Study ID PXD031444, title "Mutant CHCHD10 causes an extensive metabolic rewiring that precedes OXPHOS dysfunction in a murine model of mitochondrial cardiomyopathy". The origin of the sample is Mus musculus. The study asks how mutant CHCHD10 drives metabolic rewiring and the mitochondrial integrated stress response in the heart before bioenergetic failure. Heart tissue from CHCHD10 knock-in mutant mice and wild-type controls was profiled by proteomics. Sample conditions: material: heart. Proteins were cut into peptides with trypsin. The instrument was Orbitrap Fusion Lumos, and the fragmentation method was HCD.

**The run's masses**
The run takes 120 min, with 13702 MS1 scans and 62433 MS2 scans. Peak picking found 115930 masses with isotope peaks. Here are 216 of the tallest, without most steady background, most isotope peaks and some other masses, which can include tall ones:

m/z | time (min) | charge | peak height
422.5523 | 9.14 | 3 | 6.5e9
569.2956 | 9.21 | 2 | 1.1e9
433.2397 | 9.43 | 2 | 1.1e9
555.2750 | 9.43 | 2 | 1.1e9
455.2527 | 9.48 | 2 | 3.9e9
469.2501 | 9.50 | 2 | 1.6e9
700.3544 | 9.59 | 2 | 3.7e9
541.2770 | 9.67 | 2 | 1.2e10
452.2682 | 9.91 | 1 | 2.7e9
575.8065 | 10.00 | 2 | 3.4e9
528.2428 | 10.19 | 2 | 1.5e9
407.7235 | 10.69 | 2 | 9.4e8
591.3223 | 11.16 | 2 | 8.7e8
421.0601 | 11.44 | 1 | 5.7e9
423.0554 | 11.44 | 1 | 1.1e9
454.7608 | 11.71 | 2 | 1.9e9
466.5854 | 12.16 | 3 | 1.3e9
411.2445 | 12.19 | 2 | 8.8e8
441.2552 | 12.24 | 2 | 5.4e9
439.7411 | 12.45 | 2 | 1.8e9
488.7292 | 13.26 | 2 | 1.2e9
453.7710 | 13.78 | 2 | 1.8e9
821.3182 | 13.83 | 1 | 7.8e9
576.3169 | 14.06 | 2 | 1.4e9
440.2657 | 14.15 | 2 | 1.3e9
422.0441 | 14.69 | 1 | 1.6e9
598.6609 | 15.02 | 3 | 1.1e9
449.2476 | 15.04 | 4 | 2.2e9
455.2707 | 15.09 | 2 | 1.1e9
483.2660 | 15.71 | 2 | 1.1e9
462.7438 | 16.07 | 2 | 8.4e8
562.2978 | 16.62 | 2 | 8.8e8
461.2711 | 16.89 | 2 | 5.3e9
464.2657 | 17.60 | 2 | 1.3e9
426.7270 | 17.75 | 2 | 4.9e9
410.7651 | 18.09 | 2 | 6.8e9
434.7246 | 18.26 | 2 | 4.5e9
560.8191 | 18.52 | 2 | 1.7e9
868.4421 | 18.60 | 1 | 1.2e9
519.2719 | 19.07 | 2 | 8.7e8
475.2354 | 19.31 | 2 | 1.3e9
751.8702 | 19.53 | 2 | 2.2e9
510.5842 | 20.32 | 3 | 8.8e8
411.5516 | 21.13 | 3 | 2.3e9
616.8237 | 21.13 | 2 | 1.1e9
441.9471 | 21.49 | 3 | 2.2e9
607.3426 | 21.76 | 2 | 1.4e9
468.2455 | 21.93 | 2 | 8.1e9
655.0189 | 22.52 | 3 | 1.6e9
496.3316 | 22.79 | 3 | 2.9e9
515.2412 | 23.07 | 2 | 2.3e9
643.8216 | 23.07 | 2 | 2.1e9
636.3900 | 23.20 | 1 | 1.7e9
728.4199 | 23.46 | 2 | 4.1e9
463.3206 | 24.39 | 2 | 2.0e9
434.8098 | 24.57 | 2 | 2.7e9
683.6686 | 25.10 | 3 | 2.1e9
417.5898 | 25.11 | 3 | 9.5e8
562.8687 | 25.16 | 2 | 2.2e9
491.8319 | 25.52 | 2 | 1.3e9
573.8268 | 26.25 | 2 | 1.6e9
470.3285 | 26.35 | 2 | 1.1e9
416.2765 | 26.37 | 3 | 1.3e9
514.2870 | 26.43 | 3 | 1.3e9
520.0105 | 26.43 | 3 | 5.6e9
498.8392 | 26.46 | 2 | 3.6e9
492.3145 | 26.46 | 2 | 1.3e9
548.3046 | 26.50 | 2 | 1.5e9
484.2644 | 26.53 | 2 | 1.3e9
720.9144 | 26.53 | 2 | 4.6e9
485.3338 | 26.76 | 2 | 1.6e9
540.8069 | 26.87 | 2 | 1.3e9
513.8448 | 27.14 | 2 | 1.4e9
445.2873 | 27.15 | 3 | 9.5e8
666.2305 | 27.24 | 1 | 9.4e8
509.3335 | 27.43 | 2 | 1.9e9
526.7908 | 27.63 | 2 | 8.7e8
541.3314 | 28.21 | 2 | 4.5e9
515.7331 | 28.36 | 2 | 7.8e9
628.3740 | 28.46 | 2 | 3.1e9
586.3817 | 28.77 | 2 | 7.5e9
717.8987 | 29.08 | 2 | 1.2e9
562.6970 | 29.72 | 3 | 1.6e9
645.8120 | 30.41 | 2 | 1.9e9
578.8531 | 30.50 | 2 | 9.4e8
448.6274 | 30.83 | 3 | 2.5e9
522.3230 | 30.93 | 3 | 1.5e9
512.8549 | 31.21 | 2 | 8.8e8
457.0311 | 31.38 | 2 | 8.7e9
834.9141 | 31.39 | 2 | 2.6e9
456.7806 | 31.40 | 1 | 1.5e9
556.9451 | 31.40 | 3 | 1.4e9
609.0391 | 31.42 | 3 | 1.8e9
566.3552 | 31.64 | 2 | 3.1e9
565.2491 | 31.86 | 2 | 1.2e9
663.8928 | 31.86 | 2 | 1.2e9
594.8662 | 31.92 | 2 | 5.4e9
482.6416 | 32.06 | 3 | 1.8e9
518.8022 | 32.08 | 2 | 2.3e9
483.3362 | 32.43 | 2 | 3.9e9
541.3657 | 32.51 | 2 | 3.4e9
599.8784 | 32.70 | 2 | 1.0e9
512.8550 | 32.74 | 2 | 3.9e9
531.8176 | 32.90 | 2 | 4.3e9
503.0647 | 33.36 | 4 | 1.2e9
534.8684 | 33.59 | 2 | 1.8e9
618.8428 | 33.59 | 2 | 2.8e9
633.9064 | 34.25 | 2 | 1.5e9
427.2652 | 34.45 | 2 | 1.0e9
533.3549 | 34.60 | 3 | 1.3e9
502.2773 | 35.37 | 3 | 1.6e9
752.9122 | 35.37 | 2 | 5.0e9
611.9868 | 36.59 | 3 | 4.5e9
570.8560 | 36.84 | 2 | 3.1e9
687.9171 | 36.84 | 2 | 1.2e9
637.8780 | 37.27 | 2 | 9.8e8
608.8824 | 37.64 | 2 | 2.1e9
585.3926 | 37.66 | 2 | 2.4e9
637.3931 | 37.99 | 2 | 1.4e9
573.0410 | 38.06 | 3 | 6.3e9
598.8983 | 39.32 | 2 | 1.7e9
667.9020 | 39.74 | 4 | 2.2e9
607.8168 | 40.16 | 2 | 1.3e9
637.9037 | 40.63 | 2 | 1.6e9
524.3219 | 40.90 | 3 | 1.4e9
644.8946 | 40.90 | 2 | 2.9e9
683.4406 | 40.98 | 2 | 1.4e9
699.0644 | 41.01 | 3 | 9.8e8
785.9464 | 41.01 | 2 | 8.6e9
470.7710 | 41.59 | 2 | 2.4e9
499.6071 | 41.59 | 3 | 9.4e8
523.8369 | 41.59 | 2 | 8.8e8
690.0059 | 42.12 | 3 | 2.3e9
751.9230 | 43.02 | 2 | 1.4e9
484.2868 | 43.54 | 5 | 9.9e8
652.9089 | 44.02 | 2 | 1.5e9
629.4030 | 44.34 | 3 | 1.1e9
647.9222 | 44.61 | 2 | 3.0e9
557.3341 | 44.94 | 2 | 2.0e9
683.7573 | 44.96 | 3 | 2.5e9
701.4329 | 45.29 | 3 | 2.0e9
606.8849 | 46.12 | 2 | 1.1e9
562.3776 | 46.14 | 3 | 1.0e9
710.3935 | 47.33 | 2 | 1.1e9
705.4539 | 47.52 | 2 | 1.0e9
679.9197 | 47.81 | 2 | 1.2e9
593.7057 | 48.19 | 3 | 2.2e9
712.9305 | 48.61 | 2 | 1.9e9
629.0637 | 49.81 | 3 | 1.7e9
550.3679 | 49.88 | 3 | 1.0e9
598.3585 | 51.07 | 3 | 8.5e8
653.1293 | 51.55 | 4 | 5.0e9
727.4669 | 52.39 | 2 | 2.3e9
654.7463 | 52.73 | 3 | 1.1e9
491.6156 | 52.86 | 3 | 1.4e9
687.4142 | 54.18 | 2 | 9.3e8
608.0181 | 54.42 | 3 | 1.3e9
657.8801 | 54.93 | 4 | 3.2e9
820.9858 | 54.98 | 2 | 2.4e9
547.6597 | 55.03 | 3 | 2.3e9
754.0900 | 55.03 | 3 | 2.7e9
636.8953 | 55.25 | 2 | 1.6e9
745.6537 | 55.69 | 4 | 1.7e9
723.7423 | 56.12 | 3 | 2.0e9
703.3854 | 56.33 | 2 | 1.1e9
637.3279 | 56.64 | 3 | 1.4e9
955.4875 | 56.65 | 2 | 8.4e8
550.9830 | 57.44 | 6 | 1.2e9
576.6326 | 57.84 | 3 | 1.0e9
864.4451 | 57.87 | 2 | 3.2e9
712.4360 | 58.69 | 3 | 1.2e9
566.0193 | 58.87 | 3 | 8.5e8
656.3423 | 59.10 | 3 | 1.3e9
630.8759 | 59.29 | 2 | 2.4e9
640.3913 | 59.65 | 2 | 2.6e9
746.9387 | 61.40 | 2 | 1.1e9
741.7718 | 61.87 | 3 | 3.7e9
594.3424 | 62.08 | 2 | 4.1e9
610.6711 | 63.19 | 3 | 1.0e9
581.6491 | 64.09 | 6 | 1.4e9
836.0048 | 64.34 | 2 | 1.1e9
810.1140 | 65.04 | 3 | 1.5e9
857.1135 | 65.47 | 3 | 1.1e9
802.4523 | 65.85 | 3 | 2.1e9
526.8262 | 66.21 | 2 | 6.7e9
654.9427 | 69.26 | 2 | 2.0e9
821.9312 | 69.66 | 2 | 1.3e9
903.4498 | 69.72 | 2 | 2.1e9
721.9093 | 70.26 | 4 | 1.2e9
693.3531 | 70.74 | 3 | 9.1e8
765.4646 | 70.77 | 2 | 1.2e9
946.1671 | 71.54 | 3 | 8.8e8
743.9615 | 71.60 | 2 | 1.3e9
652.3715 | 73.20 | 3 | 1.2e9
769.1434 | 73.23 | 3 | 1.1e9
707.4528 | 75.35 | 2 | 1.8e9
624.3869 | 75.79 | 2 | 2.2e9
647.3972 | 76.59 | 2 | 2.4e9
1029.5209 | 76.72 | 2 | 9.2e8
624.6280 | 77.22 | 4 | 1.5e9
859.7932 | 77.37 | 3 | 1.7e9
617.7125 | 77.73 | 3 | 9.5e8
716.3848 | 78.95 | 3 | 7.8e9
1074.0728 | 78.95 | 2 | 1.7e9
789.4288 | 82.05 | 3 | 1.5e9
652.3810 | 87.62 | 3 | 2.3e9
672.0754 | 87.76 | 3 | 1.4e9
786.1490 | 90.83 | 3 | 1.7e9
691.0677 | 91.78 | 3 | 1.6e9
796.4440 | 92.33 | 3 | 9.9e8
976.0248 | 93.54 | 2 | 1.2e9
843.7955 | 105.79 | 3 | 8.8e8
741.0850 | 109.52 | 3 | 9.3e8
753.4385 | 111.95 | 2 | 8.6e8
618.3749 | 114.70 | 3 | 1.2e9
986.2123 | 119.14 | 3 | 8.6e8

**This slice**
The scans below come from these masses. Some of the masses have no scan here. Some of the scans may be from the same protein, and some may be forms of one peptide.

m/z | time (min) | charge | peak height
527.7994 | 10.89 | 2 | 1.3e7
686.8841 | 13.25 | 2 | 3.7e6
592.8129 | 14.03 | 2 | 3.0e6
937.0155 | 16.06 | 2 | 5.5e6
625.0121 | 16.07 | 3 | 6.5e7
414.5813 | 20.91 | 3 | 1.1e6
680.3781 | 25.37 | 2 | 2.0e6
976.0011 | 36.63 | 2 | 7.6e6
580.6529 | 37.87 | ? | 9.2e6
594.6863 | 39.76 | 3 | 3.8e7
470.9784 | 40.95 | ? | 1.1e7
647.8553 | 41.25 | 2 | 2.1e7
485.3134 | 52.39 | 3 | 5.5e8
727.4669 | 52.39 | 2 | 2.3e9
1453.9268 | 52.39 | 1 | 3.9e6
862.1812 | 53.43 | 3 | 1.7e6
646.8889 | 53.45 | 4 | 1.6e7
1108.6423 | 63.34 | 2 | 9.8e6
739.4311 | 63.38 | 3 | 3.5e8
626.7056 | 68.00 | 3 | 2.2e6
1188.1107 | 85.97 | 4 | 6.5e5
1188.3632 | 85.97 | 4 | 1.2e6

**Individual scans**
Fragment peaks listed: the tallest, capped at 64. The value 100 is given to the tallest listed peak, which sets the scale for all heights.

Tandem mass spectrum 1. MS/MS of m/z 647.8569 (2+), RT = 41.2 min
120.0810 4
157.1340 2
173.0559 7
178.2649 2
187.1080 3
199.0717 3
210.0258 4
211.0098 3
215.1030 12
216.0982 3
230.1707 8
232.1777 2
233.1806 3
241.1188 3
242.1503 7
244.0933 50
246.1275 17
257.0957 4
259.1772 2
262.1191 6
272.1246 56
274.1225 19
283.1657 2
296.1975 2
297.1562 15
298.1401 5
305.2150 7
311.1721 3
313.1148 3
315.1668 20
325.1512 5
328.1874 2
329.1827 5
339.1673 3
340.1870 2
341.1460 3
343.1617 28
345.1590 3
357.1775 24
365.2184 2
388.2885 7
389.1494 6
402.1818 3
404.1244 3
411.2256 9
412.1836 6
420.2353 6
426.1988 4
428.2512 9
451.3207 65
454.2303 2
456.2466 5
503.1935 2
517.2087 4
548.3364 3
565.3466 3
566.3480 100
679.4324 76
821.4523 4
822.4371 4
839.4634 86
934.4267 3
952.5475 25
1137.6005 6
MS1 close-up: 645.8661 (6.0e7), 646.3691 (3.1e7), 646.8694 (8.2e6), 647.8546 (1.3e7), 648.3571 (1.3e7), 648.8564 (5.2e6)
Putative IDs:
1) VDGALC(+57.02)LDK(+304.21) - very strong, 99%
Protein: Hemopexin (Hpx, Q91X72)
Explained peaks:
y1	451.32
y2	566.35
y3	679.43
y4	839.46
y4^2	420.24
y5	952.55
b2	215.10
b3	272.12
b4	343.16
b5	456.25
y2-18	548.34
y4-18	821.45
y4-17	822.44
y4-18^2	411.23
b4-18	325.15
a2	187.11
a4	315.17
a5	428.25
internal DG	173.06
internal GAL	242.15
internal DGA	244.09
internal LC(+57.02)-28	246.13
internal LC(+57.02)	274.12
internal ALC(+57.02)	345.16
internal DGAL	357.18
internal C(+57.02)LD	389.15
internal GALC(+57.02)	402.18
cleaved tag	305.22

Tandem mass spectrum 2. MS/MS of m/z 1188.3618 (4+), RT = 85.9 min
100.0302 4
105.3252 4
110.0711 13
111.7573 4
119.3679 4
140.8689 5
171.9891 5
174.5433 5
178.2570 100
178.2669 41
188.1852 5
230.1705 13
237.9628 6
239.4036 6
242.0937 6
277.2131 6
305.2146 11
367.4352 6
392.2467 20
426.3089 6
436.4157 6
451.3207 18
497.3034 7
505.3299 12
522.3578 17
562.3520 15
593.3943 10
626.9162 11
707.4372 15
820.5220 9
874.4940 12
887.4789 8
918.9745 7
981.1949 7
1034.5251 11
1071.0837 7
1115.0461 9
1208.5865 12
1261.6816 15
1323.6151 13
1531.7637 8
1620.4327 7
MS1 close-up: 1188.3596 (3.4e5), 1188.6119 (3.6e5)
Putative IDs:
1) (+304.21)-SLGPNTC(+57.02)SSN(+0.98)GSSLYFIHGPNLYC(+57.02)YSSIDK(+304.21)LNAAK(+304.21) at M+1 - strong, 90%
Protein: Hemopexin (Hpx, Q91X72)
Explained peaks:
y1	451.32
y2	522.36
y3	593.39
y4	707.44
y5	820.52
y6^2	626.92
y13^2	1071.08
y17^2	1261.68
b1	392.25
b2	505.33
b3	562.35
b6	874.49
b7	1034.53
b9	1208.59
b10	1323.62
Imm-H	110.07
cleaved tag	305.21

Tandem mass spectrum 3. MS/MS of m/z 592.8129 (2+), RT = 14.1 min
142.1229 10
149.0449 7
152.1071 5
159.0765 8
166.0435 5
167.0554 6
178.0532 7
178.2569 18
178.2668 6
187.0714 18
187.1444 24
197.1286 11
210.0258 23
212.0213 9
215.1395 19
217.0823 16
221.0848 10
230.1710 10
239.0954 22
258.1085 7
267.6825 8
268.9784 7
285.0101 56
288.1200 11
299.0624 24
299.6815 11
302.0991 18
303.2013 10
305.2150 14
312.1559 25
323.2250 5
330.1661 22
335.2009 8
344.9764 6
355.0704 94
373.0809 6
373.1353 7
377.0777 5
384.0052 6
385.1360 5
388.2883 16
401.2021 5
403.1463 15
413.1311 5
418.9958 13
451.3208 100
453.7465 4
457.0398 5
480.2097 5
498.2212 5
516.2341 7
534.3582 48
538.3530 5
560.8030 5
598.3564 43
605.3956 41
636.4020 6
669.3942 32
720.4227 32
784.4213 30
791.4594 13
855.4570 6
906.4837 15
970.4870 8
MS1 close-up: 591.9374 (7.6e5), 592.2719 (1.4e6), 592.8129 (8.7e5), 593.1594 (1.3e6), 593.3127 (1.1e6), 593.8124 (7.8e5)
Putative IDs:
1) LTDADAM(+15.99)K(+304.21) - very strong, 99%
Protein: ATP synthase F(1) complex subunit alpha, mitochondrial (Atp5f1a, Q03265)
Explained peaks:
y1	451.32
y2	598.36
y3	669.39
y4	784.42
y5	855.46
y6	970.49
b2	215.14
b3	330.17
b4	401.20
b5	516.23
y2-64	534.36
y3-64	605.40
y4-64	720.42
y5-64	791.46
y6-64	906.48
b2-18	197.13
b3-18	312.16
b5-18	498.22
a2	187.14
internal ADA	258.11
internal TDA	288.12
internal DAD	302.10
internal DADA	373.14
internal TDAD	403.15
cleaved tag	305.22

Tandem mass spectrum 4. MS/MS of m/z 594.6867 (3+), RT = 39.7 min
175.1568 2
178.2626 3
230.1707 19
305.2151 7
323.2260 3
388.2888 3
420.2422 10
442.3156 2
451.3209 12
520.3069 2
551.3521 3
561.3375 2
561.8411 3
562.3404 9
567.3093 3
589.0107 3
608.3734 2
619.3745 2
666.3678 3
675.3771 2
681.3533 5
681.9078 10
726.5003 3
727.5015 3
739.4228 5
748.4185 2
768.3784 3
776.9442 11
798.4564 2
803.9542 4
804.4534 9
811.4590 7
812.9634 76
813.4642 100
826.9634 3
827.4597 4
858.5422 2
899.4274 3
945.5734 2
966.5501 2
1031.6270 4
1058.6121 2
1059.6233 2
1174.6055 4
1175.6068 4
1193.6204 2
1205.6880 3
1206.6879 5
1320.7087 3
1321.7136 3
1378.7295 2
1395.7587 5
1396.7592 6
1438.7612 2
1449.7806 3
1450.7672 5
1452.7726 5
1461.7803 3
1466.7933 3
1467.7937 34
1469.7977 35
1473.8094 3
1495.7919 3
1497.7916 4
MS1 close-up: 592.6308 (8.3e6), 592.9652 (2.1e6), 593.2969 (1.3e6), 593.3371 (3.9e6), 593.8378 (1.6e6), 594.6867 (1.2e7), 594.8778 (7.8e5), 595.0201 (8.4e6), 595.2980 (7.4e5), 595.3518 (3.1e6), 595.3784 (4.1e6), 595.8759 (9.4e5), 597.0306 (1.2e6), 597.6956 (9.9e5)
Putative IDs:
1) (+304.21)-DFNSMK(+304.21)K(+304.21) - strong, 90%
Protein: Large ribosomal subunit protein uL3 (Rpl3, P27659)
Explained peaks:
y1	451.32
y2^2	442.32
y4^2	551.35
y5^2	608.37
y6^2	681.91
b1	420.24
b2	567.31
b3	681.35
b5	899.43
b6^2	666.37
parent-17^3	589.01
cleaved tag	305.22

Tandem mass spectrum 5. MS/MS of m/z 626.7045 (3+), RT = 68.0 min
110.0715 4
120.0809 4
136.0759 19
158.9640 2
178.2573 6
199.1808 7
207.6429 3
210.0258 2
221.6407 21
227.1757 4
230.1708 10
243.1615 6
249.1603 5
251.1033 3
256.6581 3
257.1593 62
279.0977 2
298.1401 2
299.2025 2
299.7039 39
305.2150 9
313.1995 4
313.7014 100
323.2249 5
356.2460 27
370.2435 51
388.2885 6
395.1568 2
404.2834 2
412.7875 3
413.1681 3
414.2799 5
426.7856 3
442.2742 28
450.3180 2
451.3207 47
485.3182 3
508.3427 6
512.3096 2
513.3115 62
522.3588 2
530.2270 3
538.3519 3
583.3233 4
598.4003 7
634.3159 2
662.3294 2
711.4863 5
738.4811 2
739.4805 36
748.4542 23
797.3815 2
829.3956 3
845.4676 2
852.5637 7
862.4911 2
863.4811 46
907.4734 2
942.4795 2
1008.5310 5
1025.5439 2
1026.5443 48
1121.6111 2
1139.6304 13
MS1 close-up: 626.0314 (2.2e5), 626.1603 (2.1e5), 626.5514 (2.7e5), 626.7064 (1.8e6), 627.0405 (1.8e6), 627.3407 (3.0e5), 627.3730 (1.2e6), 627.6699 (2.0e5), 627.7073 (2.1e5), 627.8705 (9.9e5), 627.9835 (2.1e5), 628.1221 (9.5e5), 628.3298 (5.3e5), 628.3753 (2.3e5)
Putative IDs:
1) (+304.21)-HALIIYDD(-18.01)LSK(+304.21) - strong, 85%
2) something unlisted - very weak, 15%
Protein: ATP synthase F(1) complex subunit alpha, mitochondrial (Atp5f1a, Q03265)
Explained peaks:
y1	451.32
y2	538.35
y4	748.45
y5	863.48
y6	1026.54
y7	1139.63
b1	442.27
b1^2	221.64
b2	513.31
b2^2	257.16
b3^2	313.70
b4	739.48
b4^2	370.24
b5	852.56
b5^2	426.79
y5-18	845.47
y6-18	1008.53
y7-18	1121.61
a1	414.28
a2	485.32
a3	598.40
a4	711.49
internal LI-28	199.18
internal LI	227.18
internal YD-28	251.10
internal YD	279.10
internal D(-18.01)LS	298.14
internal DD(-18.01)LS	413.17
Imm-H	110.07
Imm-Y	136.08
cleaved tag	305.22

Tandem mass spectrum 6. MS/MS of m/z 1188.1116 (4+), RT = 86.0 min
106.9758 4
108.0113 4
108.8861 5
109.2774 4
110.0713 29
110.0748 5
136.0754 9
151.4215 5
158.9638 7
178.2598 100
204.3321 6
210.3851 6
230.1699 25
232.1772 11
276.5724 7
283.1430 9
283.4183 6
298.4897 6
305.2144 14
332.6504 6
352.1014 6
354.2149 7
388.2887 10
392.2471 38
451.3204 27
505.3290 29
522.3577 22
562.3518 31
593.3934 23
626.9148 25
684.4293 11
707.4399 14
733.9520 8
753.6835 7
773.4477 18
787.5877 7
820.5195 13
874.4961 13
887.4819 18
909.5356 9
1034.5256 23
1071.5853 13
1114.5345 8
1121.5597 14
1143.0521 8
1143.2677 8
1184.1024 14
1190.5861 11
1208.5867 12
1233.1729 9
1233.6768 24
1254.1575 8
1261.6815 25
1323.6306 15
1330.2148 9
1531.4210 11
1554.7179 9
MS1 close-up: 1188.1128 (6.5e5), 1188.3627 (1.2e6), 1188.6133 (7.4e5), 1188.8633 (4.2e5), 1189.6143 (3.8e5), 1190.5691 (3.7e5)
Putative IDs:
1) (+304.21)-SLGPNTC(+57.02)SSN(+0.98)GSSLYFIHGPNLYC(+57.02)YSSIDK(+304.21)LNAAK(+304.21) - strong, 90%
Protein: Hemopexin (Hpx, Q91X72)
Explained peaks:
y1	451.32
y2	522.36
y3	593.39
y4	707.44
y5	820.52
y6^2	626.91
y7^2	684.43
y11^2	909.54
y16^2	1233.17
y17^2	1261.68
y18^2	1330.21
b1	392.25
b2	505.33
b3	562.35
b5	773.45
b6	874.50
b7	1034.53
b8	1121.56
b9	1208.59
b18^2	1114.53
b19^2	1143.05
b9-18	1190.59
Imm-H	110.07
Imm-Y	136.08
cleaved tag	305.21
y16^2 13C	1233.68

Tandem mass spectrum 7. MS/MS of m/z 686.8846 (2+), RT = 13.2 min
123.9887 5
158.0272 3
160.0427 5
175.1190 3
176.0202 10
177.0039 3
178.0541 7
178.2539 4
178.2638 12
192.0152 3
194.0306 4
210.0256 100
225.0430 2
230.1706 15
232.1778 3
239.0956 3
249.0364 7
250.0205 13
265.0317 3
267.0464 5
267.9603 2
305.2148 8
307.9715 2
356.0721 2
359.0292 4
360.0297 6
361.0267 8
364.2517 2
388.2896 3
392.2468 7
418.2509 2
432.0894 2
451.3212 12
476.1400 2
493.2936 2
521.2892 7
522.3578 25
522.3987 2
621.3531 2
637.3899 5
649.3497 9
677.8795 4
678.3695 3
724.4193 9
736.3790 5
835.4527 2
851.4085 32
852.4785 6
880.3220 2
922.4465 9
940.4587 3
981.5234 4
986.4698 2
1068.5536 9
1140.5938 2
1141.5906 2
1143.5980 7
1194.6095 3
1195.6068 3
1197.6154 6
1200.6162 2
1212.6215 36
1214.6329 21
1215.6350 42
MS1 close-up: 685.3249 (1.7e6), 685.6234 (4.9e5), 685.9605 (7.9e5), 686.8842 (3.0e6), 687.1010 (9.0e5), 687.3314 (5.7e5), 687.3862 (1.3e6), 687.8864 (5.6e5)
Putative IDs:
1) (+304.21)-SEQSDAK(+304.21) - very strong, 99%
Protein: ATP synthase F(1) complex subunit alpha, mitochondrial (Atp5f1a, Q03265)
Explained peaks:
y1	451.32
y2	522.36
y3	637.39
y4	724.42
y5	852.48
y6	981.52
b1	392.25
b2	521.29
b3	649.35
b4	736.38
b5	851.41
b6	922.45
y5-17	835.45
a1	364.25
a2	493.29
a3	621.35
parent-18^2	677.88
parent-17^2	678.37
cleaved tag	305.21

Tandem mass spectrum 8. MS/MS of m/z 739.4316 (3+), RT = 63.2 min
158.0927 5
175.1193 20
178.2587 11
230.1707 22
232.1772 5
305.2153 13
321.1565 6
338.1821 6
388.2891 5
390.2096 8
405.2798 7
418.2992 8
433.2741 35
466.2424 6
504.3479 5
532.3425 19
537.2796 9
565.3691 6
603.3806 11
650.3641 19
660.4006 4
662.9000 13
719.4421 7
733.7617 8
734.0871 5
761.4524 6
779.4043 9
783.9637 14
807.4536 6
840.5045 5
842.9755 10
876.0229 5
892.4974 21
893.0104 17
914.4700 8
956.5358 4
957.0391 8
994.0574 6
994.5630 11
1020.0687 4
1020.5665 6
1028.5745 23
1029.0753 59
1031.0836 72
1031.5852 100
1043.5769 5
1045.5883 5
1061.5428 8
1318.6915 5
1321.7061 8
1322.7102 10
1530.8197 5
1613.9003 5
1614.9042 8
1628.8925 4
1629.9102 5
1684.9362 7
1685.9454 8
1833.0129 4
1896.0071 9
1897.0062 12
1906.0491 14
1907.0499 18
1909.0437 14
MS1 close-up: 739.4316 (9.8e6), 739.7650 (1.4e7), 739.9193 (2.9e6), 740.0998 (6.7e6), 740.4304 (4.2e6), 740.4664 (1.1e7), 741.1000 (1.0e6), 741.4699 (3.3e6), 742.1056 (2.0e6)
Putative IDs:
1) (+304.21)-QVAGTMK(+304.21)LELAQYR - very strong, 99%
Protein: ATP synthase F(1) complex subunit alpha, mitochondrial (Atp5f1a, Q03265)
Explained peaks:
y1	175.12
y2	338.18
y3	466.24
y4	537.28
y5	650.36
y6	779.40
y6^2	390.21
y11	1613.90
y11^2	807.45
y12	1684.94
y12^2	842.98
b1	433.27
b2	532.34
b3	603.38
b4	660.40
b5	761.45
b6	892.50
b7^2	662.90
b8^2	719.44
b9^2	783.96
b10^2	840.50
b11^2	876.02
y1-17	158.09
y2-17	321.16
a1	405.28
a2	504.35
parent-17^3	733.76
cleaved tag	305.22
y11 13C	1614.90
y12 13C	1685.95

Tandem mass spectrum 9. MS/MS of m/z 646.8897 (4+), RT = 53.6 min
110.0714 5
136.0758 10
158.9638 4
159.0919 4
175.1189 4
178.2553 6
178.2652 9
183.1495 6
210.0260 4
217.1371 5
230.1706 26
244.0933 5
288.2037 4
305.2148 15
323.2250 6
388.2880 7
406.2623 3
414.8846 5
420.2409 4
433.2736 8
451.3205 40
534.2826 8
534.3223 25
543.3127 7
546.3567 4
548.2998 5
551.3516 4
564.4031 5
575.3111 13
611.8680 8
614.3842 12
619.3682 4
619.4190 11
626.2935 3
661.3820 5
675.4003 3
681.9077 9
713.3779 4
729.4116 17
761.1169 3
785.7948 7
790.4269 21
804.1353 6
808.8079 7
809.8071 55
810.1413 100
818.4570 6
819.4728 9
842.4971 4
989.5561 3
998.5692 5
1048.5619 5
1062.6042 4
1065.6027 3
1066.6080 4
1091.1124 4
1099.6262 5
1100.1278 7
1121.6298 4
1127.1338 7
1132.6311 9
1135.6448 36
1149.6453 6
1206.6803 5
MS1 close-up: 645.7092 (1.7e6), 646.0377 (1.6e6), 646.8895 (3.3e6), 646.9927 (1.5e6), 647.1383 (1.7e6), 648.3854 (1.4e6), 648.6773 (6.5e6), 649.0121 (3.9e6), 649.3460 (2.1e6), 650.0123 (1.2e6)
Against scan 4, this peptide measures about 802.49 Da heavier. Shared peaks include that scan's y1, y4^2 and y6^2.
Putative IDs:
1) (+304.21)-QLEK(+304.21)DFNSMK(+304.21)K(+304.21) - strong, 90%
Protein: Large ribosomal subunit protein uL3 (Rpl3, P27659)
Explained peaks:
y1	451.32
y4^2	551.35
y6^2	681.91
b1	433.27
b2	546.36
b3	675.40
b5^2	611.87
cleaved tag	305.21

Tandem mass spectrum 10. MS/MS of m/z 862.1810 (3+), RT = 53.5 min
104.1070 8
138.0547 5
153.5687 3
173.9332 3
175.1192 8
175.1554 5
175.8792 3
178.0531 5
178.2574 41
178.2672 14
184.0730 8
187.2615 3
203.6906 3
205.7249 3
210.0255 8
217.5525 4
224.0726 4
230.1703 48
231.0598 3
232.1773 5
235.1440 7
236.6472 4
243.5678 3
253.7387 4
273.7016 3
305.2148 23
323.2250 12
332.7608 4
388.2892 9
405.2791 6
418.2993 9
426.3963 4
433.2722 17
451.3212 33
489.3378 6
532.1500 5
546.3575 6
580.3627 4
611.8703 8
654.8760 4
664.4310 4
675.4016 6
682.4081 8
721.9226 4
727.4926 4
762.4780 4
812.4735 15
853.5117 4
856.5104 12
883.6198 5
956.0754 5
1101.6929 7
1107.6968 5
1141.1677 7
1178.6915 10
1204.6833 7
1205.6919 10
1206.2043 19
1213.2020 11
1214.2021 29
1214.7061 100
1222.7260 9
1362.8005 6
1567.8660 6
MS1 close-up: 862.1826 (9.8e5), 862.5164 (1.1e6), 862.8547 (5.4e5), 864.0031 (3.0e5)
Same neutral mass as scan 9, at another charge and at about the same time. The peaks in common include that scan's b1, b2, b3, b5^2 and y1.
Putative IDs:
1) (+304.21)-QLEK(+304.21)DFNSMK(+304.21)K(+304.21) - very strong, 99%
Protein: Large ribosomal subunit protein uL3 (Rpl3, P27659)
Explained peaks:
y1	451.32
y2	883.62
y4	1101.69
y6	1362.80
b1	433.27
b2	546.36
b3	675.40
b4	1107.70
b5	1222.73
b5^2	611.87
b5-17	1205.69
a1	405.28
parent-17^3	856.51
cleaved tag	305.21

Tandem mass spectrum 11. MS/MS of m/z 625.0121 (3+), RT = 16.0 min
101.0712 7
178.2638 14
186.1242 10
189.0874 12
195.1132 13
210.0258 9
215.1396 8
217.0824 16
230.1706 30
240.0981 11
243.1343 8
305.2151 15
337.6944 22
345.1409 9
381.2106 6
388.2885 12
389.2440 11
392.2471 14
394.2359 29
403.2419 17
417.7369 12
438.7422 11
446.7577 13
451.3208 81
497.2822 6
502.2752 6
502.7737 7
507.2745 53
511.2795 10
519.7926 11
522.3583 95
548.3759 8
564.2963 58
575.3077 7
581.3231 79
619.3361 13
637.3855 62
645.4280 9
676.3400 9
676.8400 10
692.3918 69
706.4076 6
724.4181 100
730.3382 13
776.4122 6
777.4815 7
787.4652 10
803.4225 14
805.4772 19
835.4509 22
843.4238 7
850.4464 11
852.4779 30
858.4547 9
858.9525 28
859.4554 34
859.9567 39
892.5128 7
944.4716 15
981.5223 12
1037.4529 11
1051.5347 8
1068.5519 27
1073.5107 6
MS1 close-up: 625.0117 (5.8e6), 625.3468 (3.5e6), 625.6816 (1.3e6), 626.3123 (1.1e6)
Relative to scan 7, this peptide measures about 500.26 Da heavier. Recurring here: scan 7's y1, y2, y3, y4, y5 and y6. Moved by the same mass: scan 7's b1 to 892.51 (b6 here).
Putative IDs:
1) SDGK(+304.21)ISEQSDAK(+304.21) - very strong, 99%
Protein: ATP synthase F(1) complex subunit alpha, mitochondrial (Atp5f1a, Q03265)
Explained peaks:
y1	451.32
y2	522.36
y3	637.39
y4	724.42
y5	852.48
y6	981.52
y7	1068.55
b4	692.39
b5	805.48
b5^2	403.24
b6	892.51
b6^2	446.76
b7^2	511.28
b8^2	575.31
b10^2	676.34
y4-18	706.41
y5-17	835.45
y5-18^2	417.74
y7-17	1051.53
b4-18^2	337.69
b5-18	787.47
b5-18^2	394.24
b7-18^2	502.28
a5	777.48
parent-17^3	619.34
internal SE-28	189.09
internal SE	217.08
internal SEQ	345.14
Imm-Q	101.07
cleaved tag	305.22
b7-18^2 13C	502.77
b10^2 13C	676.84

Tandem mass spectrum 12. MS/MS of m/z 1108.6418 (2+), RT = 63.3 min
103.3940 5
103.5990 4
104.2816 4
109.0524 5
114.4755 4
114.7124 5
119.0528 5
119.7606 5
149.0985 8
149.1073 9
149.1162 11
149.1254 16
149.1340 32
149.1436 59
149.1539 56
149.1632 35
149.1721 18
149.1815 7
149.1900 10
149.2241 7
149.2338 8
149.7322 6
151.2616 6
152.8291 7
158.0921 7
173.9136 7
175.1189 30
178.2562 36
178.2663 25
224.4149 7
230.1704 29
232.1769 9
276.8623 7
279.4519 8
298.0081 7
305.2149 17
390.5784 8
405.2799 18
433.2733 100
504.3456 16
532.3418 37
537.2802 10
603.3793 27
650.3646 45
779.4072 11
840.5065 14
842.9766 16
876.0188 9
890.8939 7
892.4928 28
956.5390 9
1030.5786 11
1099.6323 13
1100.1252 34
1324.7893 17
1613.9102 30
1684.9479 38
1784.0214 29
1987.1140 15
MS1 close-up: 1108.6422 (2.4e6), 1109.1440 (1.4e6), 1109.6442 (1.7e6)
The same neutral mass as scan 8, in a different charge state and at about the same time. Recurring here: that scan's b11^2, y1, y4, y5, y6, y11, y12 and y12^2.
Putative IDs:
1) (+304.21)-QVAGTMK(+304.21)LELAQYR - very strong, 99%
Protein: ATP synthase F(1) complex subunit alpha, mitochondrial (Atp5f1a, Q03265)
Explained peaks:
y1	175.12
y4	537.28
y5	650.36
y6	779.41
y11	1613.91
y12	1684.95
y12^2	842.98
y13	1784.02
b1	433.27
b2	532.34
b3	603.38
b6	892.49
b7	1324.79
b10^2	840.51
b11^2	876.02
y1-17	158.09
a1	405.28
a2	504.35
parent-18^2	1099.63
parent-17^2	1100.13
cleaved tag	305.21

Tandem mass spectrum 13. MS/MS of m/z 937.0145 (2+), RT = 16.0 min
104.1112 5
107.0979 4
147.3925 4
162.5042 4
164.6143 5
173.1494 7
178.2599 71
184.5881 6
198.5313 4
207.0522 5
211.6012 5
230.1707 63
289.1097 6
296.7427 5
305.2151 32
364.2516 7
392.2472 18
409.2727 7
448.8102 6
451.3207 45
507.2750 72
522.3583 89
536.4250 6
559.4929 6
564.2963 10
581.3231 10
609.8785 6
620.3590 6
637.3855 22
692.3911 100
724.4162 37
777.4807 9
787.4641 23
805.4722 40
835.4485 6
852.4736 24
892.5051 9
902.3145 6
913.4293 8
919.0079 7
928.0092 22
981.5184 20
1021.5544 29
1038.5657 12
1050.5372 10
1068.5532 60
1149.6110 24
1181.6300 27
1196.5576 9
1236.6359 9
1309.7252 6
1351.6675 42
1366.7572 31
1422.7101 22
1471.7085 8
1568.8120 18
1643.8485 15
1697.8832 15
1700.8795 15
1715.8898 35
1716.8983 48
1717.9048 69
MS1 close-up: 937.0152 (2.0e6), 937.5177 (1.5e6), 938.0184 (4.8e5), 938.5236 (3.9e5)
Same neutral mass as scan 11, in a different charge state and at about the same time. The peaks in common include that scan's b6, y1, y2, y3, y4, y5, y6 and y7.
Putative IDs:
1) SDGK(+304.21)ISEQSDAK(+304.21) - very strong, 99%
Protein: ATP synthase F(1) complex subunit alpha, mitochondrial (Atp5f1a, Q03265)
Explained peaks:
y1	451.32
y2	522.36
y3	637.39
y4	724.42
y5	852.47
y6	981.52
y7	1068.55
y8	1181.63
b4	692.39
b5	805.47
b6	892.51
b7	1021.55
b8	1149.61
b9	1236.64
b10	1351.67
b11	1422.71
y3-17	620.36
y5-17	835.45
y7-18	1050.54
b5-18	787.46
a5	777.48
parent-18^2	928.01
cleaved tag	305.22

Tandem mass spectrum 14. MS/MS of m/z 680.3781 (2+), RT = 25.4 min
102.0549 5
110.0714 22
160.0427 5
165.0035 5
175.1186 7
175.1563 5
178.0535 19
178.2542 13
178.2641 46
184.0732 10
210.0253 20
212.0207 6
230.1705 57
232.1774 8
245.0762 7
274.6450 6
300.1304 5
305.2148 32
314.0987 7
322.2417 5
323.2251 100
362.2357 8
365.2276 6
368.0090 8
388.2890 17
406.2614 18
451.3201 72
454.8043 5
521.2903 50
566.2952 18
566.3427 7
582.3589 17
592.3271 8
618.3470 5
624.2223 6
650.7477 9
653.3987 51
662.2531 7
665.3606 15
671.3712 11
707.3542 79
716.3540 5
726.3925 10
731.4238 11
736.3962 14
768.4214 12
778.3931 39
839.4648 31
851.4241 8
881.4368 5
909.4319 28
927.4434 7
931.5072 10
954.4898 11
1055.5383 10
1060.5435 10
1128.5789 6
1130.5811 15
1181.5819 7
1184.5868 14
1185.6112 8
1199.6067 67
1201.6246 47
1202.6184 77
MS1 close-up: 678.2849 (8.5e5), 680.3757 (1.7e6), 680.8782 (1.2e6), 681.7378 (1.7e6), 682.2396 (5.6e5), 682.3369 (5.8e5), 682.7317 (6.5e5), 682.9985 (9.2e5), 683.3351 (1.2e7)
Putative IDs:
1) (+304.21)-TDADAMK(+304.21) - very strong, 99%
Protein: ATP synthase F(1) complex subunit alpha, mitochondrial (Atp5f1a, Q03265)
Explained peaks:
y1	451.32
y2	582.36
y3	653.40
y4	768.42
y5	839.46
y6	954.49
b1	406.26
b2	521.29
b3	592.33
b4	707.35
b5	778.39
b6	909.43
a6	881.44
parent-18^2	671.37
cleaved tag	305.21

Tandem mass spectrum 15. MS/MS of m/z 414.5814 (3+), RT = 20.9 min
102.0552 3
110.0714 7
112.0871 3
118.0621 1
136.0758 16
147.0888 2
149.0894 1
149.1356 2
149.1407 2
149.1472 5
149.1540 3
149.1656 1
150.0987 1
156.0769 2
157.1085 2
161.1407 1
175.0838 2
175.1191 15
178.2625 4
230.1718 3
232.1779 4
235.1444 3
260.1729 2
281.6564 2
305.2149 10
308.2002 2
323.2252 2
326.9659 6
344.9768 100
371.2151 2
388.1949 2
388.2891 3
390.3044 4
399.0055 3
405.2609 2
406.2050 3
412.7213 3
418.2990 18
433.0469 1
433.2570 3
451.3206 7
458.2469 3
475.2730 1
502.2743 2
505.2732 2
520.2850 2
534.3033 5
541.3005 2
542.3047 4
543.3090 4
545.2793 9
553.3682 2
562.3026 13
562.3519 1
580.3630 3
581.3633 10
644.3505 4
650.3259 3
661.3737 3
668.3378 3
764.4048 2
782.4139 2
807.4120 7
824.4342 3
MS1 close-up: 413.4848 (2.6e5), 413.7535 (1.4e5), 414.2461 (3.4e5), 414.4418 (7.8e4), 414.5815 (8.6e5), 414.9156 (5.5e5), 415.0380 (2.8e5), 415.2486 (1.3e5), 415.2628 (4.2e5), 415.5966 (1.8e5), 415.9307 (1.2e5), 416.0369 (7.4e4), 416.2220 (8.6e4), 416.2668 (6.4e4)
Putative IDs:
1) (+304.21)-LYVSSGRR - very strong, 99%
Protein: Hemopexin (Hpx, Q91X72)
Explained peaks:
y1	175.12
y4	475.27
y5	562.30
y5^2	281.66
y6	661.37
y7	824.43
y7^2	412.72
b1	418.30
b2	581.36
y1-18	157.11
y3-17	371.22
y4-17	458.25
y5-17	545.28
y6-17	644.35
y7-17	807.41
a1	390.30
a2	553.37
internal SSGR	388.19
Imm-R-17	112.09
Imm-Y	136.08
cleaved tag	305.21

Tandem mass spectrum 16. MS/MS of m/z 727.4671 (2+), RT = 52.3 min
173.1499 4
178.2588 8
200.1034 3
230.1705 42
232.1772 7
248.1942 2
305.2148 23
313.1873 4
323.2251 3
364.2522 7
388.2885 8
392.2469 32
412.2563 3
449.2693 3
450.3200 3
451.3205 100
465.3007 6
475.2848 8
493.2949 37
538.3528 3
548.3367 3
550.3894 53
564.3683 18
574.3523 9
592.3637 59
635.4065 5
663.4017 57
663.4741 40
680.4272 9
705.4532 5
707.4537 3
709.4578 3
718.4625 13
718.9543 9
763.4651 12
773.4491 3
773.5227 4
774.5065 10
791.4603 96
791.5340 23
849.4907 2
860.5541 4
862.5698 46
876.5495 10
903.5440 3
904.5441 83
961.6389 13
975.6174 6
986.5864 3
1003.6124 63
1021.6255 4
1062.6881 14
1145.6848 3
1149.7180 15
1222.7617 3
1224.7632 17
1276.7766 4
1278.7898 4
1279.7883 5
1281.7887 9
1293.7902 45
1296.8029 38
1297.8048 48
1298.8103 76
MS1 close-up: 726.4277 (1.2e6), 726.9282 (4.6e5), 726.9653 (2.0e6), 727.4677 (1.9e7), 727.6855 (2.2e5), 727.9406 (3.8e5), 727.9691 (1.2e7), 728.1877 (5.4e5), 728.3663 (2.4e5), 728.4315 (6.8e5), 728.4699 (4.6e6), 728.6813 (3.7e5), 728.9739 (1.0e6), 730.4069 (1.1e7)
Putative IDs:
1) (+304.21)-STVAQLVK(+304.21) - very strong, 99%
Protein: ATP synthase F(1) complex subunit alpha, mitochondrial (Atp5f1a, Q03265)
Explained peaks:
y1	451.32
y2	550.39
y3	663.47
y4	791.53
y5	862.57
y6	961.64
y7	1062.69
b1	392.25
b2	493.29
b3	592.36
b4	663.40
b5	791.46
b6	904.54
b7	1003.61
y4-18	773.52
y4-17	774.51
b2-18	475.28
b3-18	574.35
b5-18	773.45
b7-17	986.59
a1	364.25
a2	465.30
a3	564.37
a4	635.41
a5	763.47
a6	876.55
a7	975.62
parent-18^2	718.46
parent-17^2	718.95
internal AQ	200.10
internal AQL	313.19
internal VAQL	412.26
cleaved tag	305.21

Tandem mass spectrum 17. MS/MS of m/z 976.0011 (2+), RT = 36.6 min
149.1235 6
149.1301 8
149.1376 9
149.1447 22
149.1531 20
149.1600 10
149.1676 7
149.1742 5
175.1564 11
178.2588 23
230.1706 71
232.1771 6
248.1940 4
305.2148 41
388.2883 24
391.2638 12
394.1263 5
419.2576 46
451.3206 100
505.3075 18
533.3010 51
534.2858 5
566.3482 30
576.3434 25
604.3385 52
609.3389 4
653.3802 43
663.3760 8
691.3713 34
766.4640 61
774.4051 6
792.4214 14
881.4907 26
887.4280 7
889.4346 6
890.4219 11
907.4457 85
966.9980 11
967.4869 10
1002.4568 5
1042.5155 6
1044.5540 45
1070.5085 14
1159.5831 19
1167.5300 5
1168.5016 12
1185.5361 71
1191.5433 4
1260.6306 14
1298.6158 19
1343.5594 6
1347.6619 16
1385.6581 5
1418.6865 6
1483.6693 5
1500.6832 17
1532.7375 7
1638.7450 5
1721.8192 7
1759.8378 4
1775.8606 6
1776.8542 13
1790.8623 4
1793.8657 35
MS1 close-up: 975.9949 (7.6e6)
Putative IDs:
1) (+304.21)-NNASTDYDLSDK(+304.21) - very strong, 99%
Protein: Large ribosomal subunit protein uL3 (Rpl3, P27659)
Explained peaks:
y1	451.32
y2	566.35
y3	653.38
y4	766.46
y5	881.49
y6	1044.55
y7	1159.58
y8	1260.63
y9	1347.66
y10	1418.69
y11	1532.74
b1	419.26
b2	533.30
b3	604.34
b4	691.37
b5	792.42
b6	907.45
b7	1070.51
b8	1185.54
b9	1298.62
b10	1385.66
b11	1500.68
b5-18	774.41
b6-18	889.43
b6-17	890.42
b8-18	1167.53
b8-17	1168.50
a1	391.26
a2	505.31
a3	576.34
a4	663.38
a7	1042.52
parent-18^2	967.00
parent-17^2	967.49
internal DYD	394.13
cleaved tag	305.21

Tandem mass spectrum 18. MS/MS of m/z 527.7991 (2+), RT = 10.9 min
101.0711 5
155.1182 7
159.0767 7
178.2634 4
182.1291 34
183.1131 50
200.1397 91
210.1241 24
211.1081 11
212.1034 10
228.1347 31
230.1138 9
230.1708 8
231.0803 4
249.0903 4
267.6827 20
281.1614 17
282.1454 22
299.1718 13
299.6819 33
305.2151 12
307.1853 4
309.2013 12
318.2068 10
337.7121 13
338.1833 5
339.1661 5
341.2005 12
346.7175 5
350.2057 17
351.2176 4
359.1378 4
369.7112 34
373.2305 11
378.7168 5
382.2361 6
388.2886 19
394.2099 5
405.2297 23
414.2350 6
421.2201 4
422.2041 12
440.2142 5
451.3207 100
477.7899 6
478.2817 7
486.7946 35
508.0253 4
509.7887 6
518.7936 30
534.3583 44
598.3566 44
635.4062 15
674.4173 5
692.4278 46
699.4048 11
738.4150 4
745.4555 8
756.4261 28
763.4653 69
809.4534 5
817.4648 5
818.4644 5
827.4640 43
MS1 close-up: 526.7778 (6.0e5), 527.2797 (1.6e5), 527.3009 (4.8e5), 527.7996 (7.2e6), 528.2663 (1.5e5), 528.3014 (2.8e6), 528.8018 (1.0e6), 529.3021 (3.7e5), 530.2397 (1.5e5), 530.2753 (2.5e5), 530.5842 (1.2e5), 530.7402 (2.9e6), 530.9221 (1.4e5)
Putative IDs:
1) QVAGTM(+15.99)K(+304.21) - very strong, 99%
Protein: ATP synthase F(1) complex subunit alpha, mitochondrial (Atp5f1a, Q03265)
Explained peaks:
y1	451.32
y2	598.36
y3	699.40
y4	756.43
y4^2	378.72
y5	827.46
y5^2	414.24
b2	228.13
b3	299.17
y2-64	534.36
y3-64	635.41
y4-64	692.43
y4-18	738.42
y4-64^2	346.72
y4-18^2	369.71
y5-64	763.47
y5-18	809.45
y5-64^2	382.24
y5-18^2	405.23
b2-18	210.12
b2-17	211.11
b3-18	281.16
b3-17	282.15
b4-18	338.18
b4-17	339.17
b5-17	440.21
a1	101.07
a2	200.14
parent-18^2	518.79
internal GT	159.08
internal AGT-18	212.10
internal AGT	230.11
internal TM(+15.99)-18	231.08
internal TM(+15.99)	249.09
cleaved tag	305.22

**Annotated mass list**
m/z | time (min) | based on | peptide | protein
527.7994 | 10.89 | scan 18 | QVAGTM(+15.99)K(+304.21) | Atp5f1a
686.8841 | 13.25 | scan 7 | (+304.21)-SEQSDAK(+304.21) | Atp5f1a
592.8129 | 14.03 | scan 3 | LTDADAM(+15.99)K(+304.21) | Atp5f1a
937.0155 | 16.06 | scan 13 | SDGK(+304.21)ISEQSDAK(+304.21) | Atp5f1a
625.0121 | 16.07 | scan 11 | SDGK(+304.21)ISEQSDAK(+304.21) | Atp5f1a
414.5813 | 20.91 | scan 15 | (+304.21)-LYVSSGRR | Hpx
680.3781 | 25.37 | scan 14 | (+304.21)-TDADAMK(+304.21) | Atp5f1a
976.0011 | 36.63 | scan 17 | (+304.21)-NNASTDYDLSDK(+304.21) | Rpl3
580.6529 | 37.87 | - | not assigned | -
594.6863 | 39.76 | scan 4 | (+304.21)-DFNSMK(+304.21)K(+304.21) | Rpl3
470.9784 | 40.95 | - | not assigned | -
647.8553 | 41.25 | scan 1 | VDGALC(+57.02)LDK(+304.21) | Hpx
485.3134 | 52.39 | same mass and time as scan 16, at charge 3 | (+304.21)-STVAQLVK(+304.21) | Atp5f1a
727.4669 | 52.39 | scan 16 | (+304.21)-STVAQLVK(+304.21) | Atp5f1a
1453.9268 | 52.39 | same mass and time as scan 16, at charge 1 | (+304.21)-STVAQLVK(+304.21) | Atp5f1a
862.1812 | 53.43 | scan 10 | (+304.21)-QLEK(+304.21)DFNSMK(+304.21)K(+304.21) | Rpl3
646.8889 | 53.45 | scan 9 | (+304.21)-QLEK(+304.21)DFNSMK(+304.21)K(+304.21) | Rpl3
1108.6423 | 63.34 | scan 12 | (+304.21)-QVAGTMK(+304.21)LELAQYR | Atp5f1a
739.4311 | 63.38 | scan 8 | (+304.21)-QVAGTMK(+304.21)LELAQYR | Atp5f1a
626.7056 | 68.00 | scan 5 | (+304.21)-HALIIYDD(-18.01)LSK(+304.21) | Atp5f1a
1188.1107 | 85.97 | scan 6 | (+304.21)-SLGPNTC(+57.02)SSN(+0.98)GSSLYFIHGPNLYC(+57.02)YSSIDK(+304.21)LNAAK(+304.21) | Hpx
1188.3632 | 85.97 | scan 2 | (+304.21)-SLGPNTC(+57.02)SSN(+0.98)GSSLYFIHGPNLYC(+57.02)YSSIDK(+304.21)LNAAK(+304.21) at M+1 | Hpx

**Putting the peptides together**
- Scans 1, 2, 6 and 15: 3 peptides of Hemopexin (Hpx, Q91X72). These scans cover residues 370-377 and 401-444 of its 460 residues.
- Scans 3, 5, 7, 8, 11, 12, 13, 14, 16 and 18: 8 peptides of ATP synthase F(1) complex subunit alpha, mitochondrial (Atp5f1a, Q03265). These scans cover residues 254-261, 263-270, 306-316, 428-441 and 528-539 of its 553 residues.
- Scans 4, 9, 10 and 17: 3 peptides of Large ribosomal subunit protein uL3 (Rpl3, P27659). These scans cover residues 145-155 and 301-312 of its 403 residues.